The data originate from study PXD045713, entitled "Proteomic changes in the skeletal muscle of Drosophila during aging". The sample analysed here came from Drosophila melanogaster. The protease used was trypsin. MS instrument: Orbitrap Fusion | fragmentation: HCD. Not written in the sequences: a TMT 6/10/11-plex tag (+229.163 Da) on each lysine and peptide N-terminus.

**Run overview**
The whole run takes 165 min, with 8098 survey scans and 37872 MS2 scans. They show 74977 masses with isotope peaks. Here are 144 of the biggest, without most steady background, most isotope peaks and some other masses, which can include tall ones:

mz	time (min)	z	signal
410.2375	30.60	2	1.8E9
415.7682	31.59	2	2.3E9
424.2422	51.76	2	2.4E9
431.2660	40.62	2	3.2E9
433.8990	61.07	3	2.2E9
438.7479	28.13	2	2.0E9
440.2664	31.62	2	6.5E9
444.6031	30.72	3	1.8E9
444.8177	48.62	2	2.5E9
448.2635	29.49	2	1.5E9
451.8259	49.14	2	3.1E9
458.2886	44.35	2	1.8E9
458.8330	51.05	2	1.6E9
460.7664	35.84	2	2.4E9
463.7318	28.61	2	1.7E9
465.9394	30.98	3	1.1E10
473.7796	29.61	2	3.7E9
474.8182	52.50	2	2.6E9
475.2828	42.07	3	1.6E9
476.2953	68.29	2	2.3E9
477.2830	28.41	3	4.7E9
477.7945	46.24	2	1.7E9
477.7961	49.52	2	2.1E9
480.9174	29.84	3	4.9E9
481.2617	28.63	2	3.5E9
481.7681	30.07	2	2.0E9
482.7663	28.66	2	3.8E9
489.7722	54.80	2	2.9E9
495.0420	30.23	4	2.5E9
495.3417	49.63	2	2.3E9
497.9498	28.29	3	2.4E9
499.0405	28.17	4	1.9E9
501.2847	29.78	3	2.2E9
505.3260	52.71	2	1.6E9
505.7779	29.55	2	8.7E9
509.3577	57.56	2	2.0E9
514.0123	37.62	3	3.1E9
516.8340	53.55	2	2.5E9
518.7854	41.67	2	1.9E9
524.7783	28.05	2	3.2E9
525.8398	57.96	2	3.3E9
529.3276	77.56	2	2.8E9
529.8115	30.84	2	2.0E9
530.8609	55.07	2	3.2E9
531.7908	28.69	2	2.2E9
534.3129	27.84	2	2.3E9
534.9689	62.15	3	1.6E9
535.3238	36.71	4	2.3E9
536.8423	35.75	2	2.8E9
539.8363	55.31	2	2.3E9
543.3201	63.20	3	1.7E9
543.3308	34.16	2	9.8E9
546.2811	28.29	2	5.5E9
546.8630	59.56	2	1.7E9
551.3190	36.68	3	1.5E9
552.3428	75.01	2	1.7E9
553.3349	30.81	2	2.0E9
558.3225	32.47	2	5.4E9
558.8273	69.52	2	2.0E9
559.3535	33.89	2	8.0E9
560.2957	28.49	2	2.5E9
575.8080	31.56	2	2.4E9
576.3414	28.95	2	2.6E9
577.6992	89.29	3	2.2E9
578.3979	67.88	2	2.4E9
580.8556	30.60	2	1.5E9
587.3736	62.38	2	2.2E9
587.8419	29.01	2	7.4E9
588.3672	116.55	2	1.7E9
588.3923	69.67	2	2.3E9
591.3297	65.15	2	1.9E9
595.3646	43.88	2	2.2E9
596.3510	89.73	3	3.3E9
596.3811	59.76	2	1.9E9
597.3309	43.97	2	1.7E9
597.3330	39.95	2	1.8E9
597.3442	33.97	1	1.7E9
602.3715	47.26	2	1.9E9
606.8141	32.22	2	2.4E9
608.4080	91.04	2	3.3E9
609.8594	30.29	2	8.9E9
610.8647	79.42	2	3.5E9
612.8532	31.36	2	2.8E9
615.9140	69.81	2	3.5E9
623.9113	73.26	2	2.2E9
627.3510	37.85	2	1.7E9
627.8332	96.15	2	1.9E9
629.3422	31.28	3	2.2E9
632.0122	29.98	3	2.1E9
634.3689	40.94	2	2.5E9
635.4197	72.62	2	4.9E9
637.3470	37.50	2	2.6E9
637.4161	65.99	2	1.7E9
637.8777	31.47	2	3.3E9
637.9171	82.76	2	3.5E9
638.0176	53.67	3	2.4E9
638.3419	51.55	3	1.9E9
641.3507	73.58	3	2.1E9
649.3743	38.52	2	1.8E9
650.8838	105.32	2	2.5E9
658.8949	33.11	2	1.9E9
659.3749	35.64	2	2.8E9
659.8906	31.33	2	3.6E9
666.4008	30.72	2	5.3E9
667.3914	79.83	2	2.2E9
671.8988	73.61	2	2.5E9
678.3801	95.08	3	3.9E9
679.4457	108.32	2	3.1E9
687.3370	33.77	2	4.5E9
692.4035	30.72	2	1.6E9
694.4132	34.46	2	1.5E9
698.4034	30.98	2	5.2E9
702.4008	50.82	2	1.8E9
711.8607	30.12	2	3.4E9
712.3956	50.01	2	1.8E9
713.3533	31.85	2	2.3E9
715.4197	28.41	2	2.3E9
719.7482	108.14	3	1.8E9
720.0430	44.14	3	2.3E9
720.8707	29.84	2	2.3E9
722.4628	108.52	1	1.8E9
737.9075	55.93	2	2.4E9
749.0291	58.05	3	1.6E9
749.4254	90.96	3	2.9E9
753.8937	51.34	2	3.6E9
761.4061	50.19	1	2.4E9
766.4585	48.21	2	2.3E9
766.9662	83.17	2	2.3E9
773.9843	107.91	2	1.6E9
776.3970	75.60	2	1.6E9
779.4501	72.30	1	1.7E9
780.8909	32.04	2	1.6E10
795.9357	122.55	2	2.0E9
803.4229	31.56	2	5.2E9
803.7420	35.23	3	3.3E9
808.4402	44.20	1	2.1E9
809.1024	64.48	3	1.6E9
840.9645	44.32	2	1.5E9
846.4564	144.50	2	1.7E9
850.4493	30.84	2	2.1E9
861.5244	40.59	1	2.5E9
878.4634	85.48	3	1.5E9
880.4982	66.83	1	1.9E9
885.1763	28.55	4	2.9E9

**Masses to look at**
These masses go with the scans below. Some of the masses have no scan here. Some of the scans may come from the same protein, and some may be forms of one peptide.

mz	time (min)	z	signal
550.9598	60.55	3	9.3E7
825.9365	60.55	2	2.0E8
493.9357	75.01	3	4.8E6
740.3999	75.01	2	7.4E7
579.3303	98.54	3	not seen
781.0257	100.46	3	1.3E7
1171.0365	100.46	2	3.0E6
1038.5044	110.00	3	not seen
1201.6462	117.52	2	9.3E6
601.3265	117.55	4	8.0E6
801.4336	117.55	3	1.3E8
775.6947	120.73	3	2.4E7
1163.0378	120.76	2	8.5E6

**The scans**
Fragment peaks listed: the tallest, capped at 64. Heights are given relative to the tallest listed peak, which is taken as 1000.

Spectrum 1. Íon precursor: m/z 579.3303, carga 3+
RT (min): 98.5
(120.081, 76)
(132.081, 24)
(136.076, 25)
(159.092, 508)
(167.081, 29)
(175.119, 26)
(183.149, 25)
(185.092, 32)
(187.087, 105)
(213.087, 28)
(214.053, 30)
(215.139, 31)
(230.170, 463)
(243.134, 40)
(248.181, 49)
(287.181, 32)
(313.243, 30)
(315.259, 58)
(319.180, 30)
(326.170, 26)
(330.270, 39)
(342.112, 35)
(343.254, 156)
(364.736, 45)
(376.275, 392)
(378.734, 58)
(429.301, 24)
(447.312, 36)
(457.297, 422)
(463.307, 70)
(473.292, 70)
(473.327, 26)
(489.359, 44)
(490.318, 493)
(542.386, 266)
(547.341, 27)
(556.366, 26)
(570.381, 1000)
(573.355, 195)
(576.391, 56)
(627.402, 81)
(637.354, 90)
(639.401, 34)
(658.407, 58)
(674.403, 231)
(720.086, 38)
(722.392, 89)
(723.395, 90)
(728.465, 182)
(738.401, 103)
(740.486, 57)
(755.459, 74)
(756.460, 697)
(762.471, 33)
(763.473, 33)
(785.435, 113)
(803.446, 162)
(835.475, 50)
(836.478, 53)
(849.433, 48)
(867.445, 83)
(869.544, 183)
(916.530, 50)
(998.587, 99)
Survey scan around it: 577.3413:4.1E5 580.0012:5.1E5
Annotation:
570.381,b3
756.460,b4
159.092,W immonium
490.318,y2
230.170,intact tag
457.297,b2
376.275,y1
542.386,a3
674.403,y4-CH4SO
573.355,y3-CH4SO
869.544,b5
728.465,a4
803.446,y5-CH4SO
343.254,b1
738.401,y4
998.587,b6
637.354,y3
867.445,y5
473.292,y2-NH3
315.259,a1
916.530,y6-CH4SO
849.433,y5-H2O
243.134,internal IE
287.181,y3-CH4SO²⁺
215.139,internal IE-CO
319.180,y3²⁺
429.301,a2
Interpretation: INLWIETM(ox)NK [0.99]

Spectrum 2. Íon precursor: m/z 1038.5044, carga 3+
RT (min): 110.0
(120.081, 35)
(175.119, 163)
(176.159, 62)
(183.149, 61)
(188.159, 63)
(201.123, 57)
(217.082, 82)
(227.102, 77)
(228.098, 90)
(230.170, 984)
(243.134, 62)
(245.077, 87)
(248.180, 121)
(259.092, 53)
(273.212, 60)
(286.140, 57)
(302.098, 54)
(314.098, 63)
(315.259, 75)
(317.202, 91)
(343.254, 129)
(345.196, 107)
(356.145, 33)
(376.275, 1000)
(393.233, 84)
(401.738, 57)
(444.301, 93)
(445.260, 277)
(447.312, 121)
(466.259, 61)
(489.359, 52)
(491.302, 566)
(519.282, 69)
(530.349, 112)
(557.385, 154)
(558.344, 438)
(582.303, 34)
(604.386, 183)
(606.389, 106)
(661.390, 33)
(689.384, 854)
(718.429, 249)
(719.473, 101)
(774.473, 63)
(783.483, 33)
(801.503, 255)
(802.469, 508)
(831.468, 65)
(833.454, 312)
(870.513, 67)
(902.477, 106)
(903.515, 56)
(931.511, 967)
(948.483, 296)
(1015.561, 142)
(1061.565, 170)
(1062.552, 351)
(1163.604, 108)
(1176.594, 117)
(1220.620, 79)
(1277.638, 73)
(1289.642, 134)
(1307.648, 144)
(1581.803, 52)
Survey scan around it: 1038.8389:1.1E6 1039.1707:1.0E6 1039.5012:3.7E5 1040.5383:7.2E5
Annotation:
376.275,y1
230.170,intact tag
931.511,b6
689.384,b4
491.302,y2
802.469,b5
558.344,b3
1062.552,b7
833.454,y5
948.483,y6
445.260,b2
718.429,y4
604.386,y3
1061.565,y7
1307.648,b10
1289.642,b10-H2O
1176.594,y8
530.349,a3
1163.604,b8
317.202,b1
245.077,internal DE
217.082,internal DT
1220.620,b9
1277.638,y9
774.473,a5
243.134,internal LE
286.140,internal LGD
201.123,internal SL
903.515,a6
302.098,internal GDE
661.390,a4
Interpretation: SQLMLEMTGSLGDEDTDLDDNIDK [0.99]

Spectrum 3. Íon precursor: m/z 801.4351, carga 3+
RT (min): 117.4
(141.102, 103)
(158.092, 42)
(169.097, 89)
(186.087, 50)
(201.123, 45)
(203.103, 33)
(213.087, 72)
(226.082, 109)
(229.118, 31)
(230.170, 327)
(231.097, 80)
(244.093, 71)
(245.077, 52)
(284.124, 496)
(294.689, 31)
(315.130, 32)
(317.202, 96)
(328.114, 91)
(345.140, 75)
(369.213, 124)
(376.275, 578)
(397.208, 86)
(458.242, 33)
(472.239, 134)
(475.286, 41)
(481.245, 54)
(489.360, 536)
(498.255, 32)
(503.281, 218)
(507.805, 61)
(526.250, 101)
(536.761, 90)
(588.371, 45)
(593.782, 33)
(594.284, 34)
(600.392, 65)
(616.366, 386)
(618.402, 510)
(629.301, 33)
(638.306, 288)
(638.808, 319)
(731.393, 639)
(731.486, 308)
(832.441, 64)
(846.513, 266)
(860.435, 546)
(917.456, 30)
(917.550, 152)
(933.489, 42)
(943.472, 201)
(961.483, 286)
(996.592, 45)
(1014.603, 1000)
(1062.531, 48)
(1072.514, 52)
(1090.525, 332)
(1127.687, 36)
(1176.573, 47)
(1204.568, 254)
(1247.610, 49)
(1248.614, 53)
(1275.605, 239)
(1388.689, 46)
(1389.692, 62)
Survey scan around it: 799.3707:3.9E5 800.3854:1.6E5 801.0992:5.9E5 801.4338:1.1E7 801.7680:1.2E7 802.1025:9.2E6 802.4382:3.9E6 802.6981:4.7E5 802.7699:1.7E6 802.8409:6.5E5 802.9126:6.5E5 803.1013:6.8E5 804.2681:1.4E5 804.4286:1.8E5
Annotation:
1014.603,y7
731.393,b4
376.275,y1
860.435,b5
489.360,y2
618.402,y3
284.124,internal PAD
616.366,b3
1090.525,b7
230.170,intact tag
731.486,y4
961.483,b6
846.513,y5
1204.568,b8
1275.605,b9
503.281,b2
943.472,b6-H2O
917.550,y6
226.082,internal EN-H2O
141.102,internal PA-CO
526.250,internal PADIE
317.202,b1
169.097,internal PA
397.208,internal LPAD
231.097,internal ET
345.140,internal TEN
213.087,internal ET-H2O
244.093,internal EN
600.392,y3-H2O
832.441,a5
1389.692,b10 M+1
507.805,y7²⁺
1248.614,a9 M+1
1072.514,b7-H2O
245.077,internal DE
186.087,internal NA
1247.610,a9
1062.531,a7
1176.573,a8
1388.689,b10
588.371,a3
201.123,internal LD-CO
996.592,y7-H2O
158.092,internal NA-CO
933.489,a6
475.286,a2
1127.687,y8
203.103,internal ET-CO
315.130,internal ENA
229.118,internal LD
Interpretation: SWLDETENALPADIELK [0.99]

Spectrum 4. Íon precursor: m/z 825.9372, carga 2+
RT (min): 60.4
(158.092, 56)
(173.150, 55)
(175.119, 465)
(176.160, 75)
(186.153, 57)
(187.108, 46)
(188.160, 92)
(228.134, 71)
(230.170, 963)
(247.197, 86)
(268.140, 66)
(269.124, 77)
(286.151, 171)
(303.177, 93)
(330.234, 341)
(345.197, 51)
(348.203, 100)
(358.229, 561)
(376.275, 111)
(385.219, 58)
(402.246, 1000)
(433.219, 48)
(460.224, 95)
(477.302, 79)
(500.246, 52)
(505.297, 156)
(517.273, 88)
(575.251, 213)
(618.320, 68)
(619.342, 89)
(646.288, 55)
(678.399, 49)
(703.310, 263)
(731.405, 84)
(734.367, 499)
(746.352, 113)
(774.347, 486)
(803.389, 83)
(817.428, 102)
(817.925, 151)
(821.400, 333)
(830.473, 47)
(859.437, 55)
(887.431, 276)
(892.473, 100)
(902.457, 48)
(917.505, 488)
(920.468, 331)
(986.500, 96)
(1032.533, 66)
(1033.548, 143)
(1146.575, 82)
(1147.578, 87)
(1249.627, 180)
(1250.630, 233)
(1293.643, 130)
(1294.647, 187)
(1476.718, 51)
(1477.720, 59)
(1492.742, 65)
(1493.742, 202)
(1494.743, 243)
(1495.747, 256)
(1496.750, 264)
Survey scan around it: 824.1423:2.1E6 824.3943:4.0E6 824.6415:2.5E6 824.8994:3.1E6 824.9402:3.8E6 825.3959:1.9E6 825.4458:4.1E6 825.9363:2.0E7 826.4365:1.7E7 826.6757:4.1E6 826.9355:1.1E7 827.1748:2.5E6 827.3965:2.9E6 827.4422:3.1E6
Annotation:
402.246,y3
230.170,intact tag
358.229,b1
734.367,b4
917.505,y8
175.119,y1
330.234,a1
821.400,b5
920.468,b6
1250.630,b9 M+1
1294.647,y11 M+1
1249.627,b9
286.151,y2-NH3
505.297,b2
817.925,precursor-NH3²⁺ M+1
1033.548,b7
1293.643,y11
817.428,precursor-NH3²⁺
892.473,a6
303.177,y2
619.342,b3
517.273,y4
1147.578,y10 M+1
731.405,y6
803.389,b5-H2O
1146.575,y10
477.302,a2
228.134,internal VQ
618.320,y5
1032.533,y9
385.219,y3-NH3
158.092,y1-NH3
500.246,y4-NH3
902.457,b6-H2O
830.473,y7
187.108,internal SV
Interpretation: QFNDSVLTDVQR [0.99]

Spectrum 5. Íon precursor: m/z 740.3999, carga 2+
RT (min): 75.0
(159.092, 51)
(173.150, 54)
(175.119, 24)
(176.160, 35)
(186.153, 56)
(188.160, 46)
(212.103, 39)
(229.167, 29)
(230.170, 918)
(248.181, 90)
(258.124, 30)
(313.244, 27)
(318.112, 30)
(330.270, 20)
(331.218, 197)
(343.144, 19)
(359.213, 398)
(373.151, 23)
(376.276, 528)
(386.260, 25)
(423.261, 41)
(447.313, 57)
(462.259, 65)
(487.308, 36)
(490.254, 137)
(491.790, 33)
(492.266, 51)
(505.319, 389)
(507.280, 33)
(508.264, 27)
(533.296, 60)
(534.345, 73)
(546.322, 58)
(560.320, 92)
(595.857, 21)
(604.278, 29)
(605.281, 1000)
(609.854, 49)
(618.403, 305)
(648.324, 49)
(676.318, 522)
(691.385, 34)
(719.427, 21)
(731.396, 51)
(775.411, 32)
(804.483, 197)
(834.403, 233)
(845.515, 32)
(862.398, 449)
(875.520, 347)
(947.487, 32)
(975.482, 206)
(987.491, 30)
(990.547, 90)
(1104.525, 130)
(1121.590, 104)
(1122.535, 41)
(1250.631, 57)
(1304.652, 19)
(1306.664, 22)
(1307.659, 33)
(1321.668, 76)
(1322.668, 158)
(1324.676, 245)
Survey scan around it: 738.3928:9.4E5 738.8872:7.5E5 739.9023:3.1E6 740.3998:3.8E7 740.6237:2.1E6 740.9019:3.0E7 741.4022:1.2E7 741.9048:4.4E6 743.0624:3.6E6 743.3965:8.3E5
Annotation:
605.281,b3
230.170,intact tag
376.276,y1
676.318,b4
862.398,b5
359.213,b1
505.319,y2
875.520,y5
618.403,y3
834.403,a5
975.482,b6
804.483,y4
331.218,a1
490.254,b2
1104.525,b7
1121.590,y7
990.547,y6
462.259,a2
731.396,precursor-H2O²⁺
159.092,W immonium
648.324,a4
487.308,y2-H2O
947.487,a6
258.124,internal AW
318.112,internal MDA
373.151,internal DAW
Interpretation: EMDAWIEK [0.99]

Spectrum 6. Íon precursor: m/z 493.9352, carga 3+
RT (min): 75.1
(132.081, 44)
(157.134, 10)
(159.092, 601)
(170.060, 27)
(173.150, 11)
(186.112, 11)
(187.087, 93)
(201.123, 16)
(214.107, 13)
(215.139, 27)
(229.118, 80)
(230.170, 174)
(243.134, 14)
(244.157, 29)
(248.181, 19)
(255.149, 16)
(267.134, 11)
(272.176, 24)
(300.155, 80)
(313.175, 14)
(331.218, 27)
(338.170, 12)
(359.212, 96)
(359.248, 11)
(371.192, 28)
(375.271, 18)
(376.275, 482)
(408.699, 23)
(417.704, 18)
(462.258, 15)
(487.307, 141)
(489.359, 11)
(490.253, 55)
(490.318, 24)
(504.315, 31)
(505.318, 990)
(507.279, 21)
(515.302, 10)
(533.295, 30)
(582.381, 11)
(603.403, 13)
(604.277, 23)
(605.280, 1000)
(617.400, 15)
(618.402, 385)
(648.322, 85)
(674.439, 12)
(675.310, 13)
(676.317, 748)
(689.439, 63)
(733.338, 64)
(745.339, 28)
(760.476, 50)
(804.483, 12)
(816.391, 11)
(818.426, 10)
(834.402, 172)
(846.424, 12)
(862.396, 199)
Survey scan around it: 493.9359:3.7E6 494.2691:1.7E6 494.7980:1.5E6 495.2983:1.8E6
Same neutral mass as scan 5, in a different charge state and at about the same time. The peaks in common include scan 5's b2, b3, b4, b5, y1, y2, y3 and y4.
Annotation:
605.280,b3
505.318,y2
676.317,b4
159.092,W immonium
376.275,y1
618.402,y3
862.396,b5
230.170,intact tag
834.402,a5
487.307,y2-H2O
359.212,b1
648.322,a4
490.253,b2
244.157,y2-H2O²⁺
331.218,a1
215.139,internal IE-CO
462.258,a2
243.134,internal IE
804.483,y4
359.248,y1-NH3
Interpretation: EMDAWIEK [0.99]

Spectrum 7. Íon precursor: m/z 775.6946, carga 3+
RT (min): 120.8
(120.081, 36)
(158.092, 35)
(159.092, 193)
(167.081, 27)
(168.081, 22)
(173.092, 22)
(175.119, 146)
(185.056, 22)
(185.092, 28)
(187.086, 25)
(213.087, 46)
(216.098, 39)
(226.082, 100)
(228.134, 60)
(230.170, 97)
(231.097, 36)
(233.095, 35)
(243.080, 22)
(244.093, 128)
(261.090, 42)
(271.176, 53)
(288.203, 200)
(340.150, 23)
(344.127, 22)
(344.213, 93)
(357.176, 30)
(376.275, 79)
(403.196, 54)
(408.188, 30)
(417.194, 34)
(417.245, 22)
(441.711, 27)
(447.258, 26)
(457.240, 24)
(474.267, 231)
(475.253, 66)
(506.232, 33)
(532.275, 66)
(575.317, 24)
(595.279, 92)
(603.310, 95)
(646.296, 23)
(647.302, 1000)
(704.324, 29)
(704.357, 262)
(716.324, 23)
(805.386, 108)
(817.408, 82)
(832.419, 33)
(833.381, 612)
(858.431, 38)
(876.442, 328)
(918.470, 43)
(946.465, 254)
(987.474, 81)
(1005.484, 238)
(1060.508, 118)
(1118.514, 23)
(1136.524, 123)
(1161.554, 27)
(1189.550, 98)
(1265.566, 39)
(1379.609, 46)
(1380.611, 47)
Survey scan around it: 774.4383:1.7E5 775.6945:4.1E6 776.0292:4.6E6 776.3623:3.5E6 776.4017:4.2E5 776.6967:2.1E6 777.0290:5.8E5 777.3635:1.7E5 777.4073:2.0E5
Annotation:
647.302,b4
833.381,b5
876.442,y8
704.357,y6
946.465,b6
1005.484,y9
474.267,y4
288.203,y2
159.092,W immonium
175.119,y1
244.093,internal NE
1136.524,y10
1060.508,b7
805.386,a5
226.082,internal NE-H2O
1189.550,b8
230.170,intact tag
603.310,y5
344.213,b1
987.474,y9-H2O
532.275,b3
475.253,b2
228.134,internal LN
271.176,y2-NH3
1380.611,y12 M+1
1379.609,y12
213.087,internal ET-H2O
918.470,a6
261.090,internal EM
216.098,internal NE-CO
1265.566,y11
858.431,y8-H2O
231.097,internal ET
158.092,y1-NH3
233.095,internal EM-CO
357.176,internal LNE
1161.554,a8
447.258,a2
457.240,b2-H2O
1118.514,y10-H2O
243.080,internal EM-H2O
173.092,internal TA
417.245,y3
Interpretation: NMGDWLNEMETATEGELR [0.99]

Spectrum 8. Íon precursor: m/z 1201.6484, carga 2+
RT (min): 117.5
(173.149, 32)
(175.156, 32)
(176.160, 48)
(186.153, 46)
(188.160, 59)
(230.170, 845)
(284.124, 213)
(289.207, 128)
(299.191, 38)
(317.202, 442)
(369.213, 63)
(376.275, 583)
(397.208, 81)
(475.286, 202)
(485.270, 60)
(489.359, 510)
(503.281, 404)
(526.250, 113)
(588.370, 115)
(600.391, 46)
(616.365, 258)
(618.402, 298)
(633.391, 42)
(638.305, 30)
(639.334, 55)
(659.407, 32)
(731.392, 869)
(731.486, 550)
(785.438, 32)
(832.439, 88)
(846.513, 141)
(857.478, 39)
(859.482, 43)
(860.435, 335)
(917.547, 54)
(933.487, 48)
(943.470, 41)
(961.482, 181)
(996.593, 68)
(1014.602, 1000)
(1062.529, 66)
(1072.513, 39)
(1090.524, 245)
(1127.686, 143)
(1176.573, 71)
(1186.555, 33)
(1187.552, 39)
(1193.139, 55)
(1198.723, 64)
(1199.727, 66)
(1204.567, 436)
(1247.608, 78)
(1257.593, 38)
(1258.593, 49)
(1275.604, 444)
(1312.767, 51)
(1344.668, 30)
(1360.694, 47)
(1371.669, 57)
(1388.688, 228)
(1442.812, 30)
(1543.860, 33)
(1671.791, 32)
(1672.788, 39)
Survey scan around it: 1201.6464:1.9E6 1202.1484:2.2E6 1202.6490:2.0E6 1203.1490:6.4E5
Same neutral mass as scan 3, in a different charge state and at about the same time. Recurring here: that scan's y1, y2, y3, y4, y5, y6, y7 and y8.
Annotation:
1014.602,y7
731.392,b4
230.170,intact tag
376.275,y1
731.486,y4
489.359,y2
1275.604,b9
317.202,b1
1204.567,b8
503.281,b2
860.435,b5
618.402,y3
616.365,b3
1090.524,b7
1388.688,b10
284.124,internal PAD
475.286,a2
961.482,b6
1127.686,y8
846.513,y5
289.207,a1
588.370,a3
526.250,internal PADIE
832.439,a5
397.208,internal LPAD
1247.608,a9
1176.573,a8
996.593,y7-H2O
1199.727,y9 M+1
1062.529,a7
1198.723,y9
485.270,b2-H2O
1371.669,b10-NH3
1193.139,precursor-NH3²⁺
639.334,internal PADIEL
917.547,y6
1312.767,y10
1258.593,b9-H2O M+1
933.487,a6
1360.694,a10
600.391,y3-H2O
943.470,b6-H2O
1187.552,b8-H2O M+1
1672.788,b13 M+1
1072.513,b7-H2O
1257.593,b9-H2O
1186.555,b8-H2O
1671.791,b13
Interpretation: SWLDETENALPADIELK [0.99]

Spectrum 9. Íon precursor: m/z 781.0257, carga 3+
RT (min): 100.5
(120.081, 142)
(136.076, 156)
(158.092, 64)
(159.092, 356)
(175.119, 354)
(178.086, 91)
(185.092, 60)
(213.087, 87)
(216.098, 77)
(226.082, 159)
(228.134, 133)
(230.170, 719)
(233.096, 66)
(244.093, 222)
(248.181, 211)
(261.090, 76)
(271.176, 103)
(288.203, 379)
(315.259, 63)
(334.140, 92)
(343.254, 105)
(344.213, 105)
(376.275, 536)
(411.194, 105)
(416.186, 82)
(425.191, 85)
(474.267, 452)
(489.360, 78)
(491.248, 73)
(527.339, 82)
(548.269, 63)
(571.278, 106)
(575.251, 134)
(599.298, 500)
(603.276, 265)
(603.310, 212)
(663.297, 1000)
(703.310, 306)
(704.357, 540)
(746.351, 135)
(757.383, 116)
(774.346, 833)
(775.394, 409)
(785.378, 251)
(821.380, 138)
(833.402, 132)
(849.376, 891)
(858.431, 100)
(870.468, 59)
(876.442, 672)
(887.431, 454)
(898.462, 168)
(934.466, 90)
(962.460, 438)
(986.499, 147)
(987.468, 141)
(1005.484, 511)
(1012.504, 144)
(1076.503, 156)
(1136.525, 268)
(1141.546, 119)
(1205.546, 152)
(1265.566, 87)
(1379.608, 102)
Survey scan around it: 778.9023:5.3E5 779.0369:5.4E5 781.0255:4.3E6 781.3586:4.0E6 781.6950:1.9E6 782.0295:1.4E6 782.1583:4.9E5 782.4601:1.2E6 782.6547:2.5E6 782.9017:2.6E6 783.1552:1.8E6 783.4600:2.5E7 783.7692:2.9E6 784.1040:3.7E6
Relative to scan 7, the neutral mass is about 15.99 Da heavier. Shared peaks include that scan's y4, y5, y6, y8, y9, y10, y11 and y12. Shifted by that mass: that scan's b2 to 491.248, b3 to 548.269, b4 to 663.297, b5 to 849.376, b6 to 962.460.
Annotation:
663.297,b4
849.376,b5
230.170,intact tag
876.442,y8
704.357,y6
1005.484,y9
599.298,b4-CH4SO
474.267,y4
962.460,b6
775.394,y7
288.203,y2
159.092,W immonium
175.119,y1
1136.525,y10
785.378,b5-CH4SO
244.093,internal NE
603.310,y5
898.462,b6-CH4SO
226.082,internal NE-H2O
1076.503,b7
1205.546,b8
1012.504,b7-CH4SO
987.468,y9-H2O
821.380,a5
228.134,internal LN
1141.546,b8-CH4SO
757.383,y7-H2O
344.213,b1
271.176,y2-NH3
1379.608,y12
858.431,y8-H2O
934.466,a6
1265.566,y11
216.098,internal NE-CO
261.090,internal EM
491.248,b2
233.096,internal EM-CO
158.092,y1-NH3
548.269,b3
Interpretation: NM(ox)GDWLNEMETATEGELR [0.99]

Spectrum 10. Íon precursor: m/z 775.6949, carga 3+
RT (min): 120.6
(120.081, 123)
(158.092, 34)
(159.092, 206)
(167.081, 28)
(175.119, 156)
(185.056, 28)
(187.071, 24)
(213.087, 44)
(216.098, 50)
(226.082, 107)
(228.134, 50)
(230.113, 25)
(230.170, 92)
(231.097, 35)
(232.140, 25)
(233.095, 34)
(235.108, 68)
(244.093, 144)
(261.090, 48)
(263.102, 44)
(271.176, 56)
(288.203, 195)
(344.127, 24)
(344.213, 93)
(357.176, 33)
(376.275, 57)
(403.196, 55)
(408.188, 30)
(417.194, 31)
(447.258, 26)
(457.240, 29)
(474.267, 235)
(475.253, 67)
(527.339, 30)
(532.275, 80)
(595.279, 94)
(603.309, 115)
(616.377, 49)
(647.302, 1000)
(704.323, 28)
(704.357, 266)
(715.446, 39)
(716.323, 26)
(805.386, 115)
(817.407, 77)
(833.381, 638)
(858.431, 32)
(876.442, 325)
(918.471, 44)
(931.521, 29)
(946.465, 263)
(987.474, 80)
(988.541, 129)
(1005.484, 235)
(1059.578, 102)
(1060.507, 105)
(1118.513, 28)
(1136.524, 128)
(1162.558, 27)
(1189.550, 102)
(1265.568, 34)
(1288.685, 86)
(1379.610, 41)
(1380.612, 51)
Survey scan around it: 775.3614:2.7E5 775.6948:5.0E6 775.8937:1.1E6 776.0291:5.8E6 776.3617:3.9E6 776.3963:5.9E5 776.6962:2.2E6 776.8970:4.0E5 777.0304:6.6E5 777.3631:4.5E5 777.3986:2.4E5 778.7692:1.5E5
The same precursor as scan 7 and at about the same time. The peaks in common include scan 7's y4, y5, y6, y8, y9, y10, y11 and y12.
Annotation:
647.302,b4
833.381,b5
876.442,y8
704.357,y6
946.465,b6
1005.484,y9
474.267,y4
159.092,W immonium
288.203,y2
175.119,y1
244.093,internal NE
1136.524,y10
805.386,a5
603.309,y5
226.082,internal NE-H2O
1060.507,b7
1189.550,b8
344.213,b1
230.170,intact tag
987.474,y9-H2O
532.275,b3
475.253,b2
271.176,y2-NH3
1380.612,y12 M+1
216.098,internal NE-CO
228.134,internal LN
261.090,internal EM
213.087,internal ET-H2O
918.471,a6
1379.610,y12
231.097,internal ET
158.092,y1-NH3
233.095,internal EM-CO
1265.568,y11
357.176,internal LNE
858.431,y8-H2O
457.240,b2-H2O
1118.513,y10-H2O
447.258,a2
187.071,internal EG
Interpretation: NMGDWLNEMETATEGELR [0.99]

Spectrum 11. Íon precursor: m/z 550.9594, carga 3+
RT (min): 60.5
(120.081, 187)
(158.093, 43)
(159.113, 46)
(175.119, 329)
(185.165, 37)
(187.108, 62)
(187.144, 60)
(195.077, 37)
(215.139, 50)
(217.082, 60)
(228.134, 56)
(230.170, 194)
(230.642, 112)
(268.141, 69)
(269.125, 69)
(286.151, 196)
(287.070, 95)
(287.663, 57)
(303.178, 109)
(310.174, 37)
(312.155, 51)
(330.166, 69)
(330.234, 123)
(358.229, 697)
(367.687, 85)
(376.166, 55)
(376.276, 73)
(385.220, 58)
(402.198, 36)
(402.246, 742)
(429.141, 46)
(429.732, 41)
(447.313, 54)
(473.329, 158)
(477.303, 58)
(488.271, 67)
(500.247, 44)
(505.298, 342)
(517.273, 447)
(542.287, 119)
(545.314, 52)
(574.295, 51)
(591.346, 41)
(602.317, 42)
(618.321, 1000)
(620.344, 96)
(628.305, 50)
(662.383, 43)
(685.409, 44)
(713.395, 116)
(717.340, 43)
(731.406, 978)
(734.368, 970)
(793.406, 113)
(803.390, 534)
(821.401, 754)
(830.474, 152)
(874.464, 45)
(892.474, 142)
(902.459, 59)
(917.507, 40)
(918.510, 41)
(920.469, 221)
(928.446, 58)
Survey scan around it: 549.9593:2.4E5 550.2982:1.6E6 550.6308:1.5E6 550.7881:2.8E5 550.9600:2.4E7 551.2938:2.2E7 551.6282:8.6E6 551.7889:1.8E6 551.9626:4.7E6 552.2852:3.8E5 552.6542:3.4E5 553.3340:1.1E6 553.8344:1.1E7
The same neutral mass as scan 4, at another charge and at about the same time. Shared peaks include scan 4's y1, y2, y3, y4, y5, y6, y7 and y8.
Annotation:
618.321,y5
731.406,y6
734.368,b4
821.401,b5
402.246,y3
358.229,b1
803.390,b5-H2O
517.273,y4
505.298,b2
175.119,y1
920.469,b6
286.151,y2-NH3
230.170,intact tag
120.081,F immonium
830.474,y7
892.474,a6
330.234,a1
713.395,y6-H2O
793.406,a5
303.178,y2
330.166,internal LTD
488.271,b2-NH3
187.108,internal SV
217.082,internal TD
187.144,internal LT-CO
902.459,b6-H2O
385.220,y3-NH3
477.303,a2
228.134,internal VQ
312.155,internal LTD-H2O
215.139,internal LT
159.113,internal SV-CO
500.247,y4-NH3
717.340,b4-NH3
158.093,y1-NH3
602.317,b3-NH3
591.346,a3
918.510,y8 M+1
917.507,y8
Interpretation: QFNDSVLTDVQR [0.99]

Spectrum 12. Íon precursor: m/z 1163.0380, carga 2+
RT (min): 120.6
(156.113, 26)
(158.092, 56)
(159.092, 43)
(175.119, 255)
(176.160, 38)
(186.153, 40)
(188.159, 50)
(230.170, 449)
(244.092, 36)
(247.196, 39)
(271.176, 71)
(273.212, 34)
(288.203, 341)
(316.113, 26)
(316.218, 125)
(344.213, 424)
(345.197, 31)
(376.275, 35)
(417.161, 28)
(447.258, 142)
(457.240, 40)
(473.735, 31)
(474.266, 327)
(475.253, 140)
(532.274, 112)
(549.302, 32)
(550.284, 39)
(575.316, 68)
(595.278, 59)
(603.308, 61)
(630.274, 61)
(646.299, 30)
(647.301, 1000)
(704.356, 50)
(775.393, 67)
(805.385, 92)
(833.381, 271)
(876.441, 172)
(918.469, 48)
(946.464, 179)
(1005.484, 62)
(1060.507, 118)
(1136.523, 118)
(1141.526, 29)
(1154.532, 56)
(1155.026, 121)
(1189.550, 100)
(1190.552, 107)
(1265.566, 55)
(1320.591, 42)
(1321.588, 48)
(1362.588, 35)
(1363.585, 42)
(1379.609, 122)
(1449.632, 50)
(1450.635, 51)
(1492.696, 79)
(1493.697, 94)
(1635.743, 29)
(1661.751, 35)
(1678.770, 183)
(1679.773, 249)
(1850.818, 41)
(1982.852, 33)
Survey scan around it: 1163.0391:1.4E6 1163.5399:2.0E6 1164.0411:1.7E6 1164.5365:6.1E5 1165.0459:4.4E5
Same neutral mass as scan 7, in a different charge state and at about the same time. The peaks in common include scan 7's y4, y5, y6, y8, y9, y10, y11 and y12.
Annotation:
647.301,b4
230.170,intact tag
344.213,b1
288.203,y2
474.266,y4
833.381,b5
175.119,y1
1679.773,y14 M+1
1678.770,y14
946.464,b6
876.441,y8
447.258,a2
475.253,b2
316.218,a1
1379.609,y12
1155.026,precursor-NH3²⁺ M+1
1136.523,y10
1060.507,b7
532.274,b3
1190.552,b8 M+1
1189.550,b8
1493.697,y13 M+1
805.385,a5
1492.696,y13
271.176,y2-NH3
775.393,y7
1005.484,y9
630.274,b4-NH3
603.308,y5
158.092,y1-NH3
1154.532,precursor-NH3²⁺
1265.566,y11
1450.635,b10 M+1
1449.632,b10
704.356,y6
918.469,a6
1321.588,b9 M+1
159.092,W immonium
1320.591,b9
1363.585,y12-NH3 M+1
1850.818,y16
457.240,b2-H2O
244.092,internal NE
1362.588,y12-NH3
1661.751,y14-NH3
417.161,internal TEGE
316.113,internal EGE
Interpretation: NMGDWLNEMETATEGELR [0.99]

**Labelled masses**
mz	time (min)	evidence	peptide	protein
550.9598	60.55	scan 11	QFNDSVLTDVQR	Msp300
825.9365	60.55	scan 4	QFNDSVLTDVQR	Msp300
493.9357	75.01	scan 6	EMDAWIEK	Msp300
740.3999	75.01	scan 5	EMDAWIEK	Msp300
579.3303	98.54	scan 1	INLWIETM(ox)NK	Msp300
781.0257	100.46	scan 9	NM(ox)GDWLNEMETATEGELR	Msp300
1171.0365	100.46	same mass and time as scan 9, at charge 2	NM(ox)GDWLNEMETATEGELR	Msp300
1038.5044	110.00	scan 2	SQLMLEMTGSLGDEDTDLDDNIDK	Msp300
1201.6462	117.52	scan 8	SWLDETENALPADIELK	Msp300
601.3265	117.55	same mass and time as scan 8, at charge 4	SWLDETENALPADIELK	Msp300
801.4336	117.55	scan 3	SWLDETENALPADIELK	Msp300
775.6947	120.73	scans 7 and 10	NMGDWLNEMETATEGELR	Msp300
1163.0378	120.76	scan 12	NMGDWLNEMETATEGELR	Msp300

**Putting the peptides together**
- Scans 1, 2, 3, 4, 5, 6, 7, 8, 9, 10, 11 and 12: 6 peptides of Muscle-specific protein 300 kDa (Msp300, M9MRD1). These scans cover residues 4620-4636, 6121-6130, 6223-6230, 6775-6798, 7085-7096 and 7154-7171 of its 12345 residues.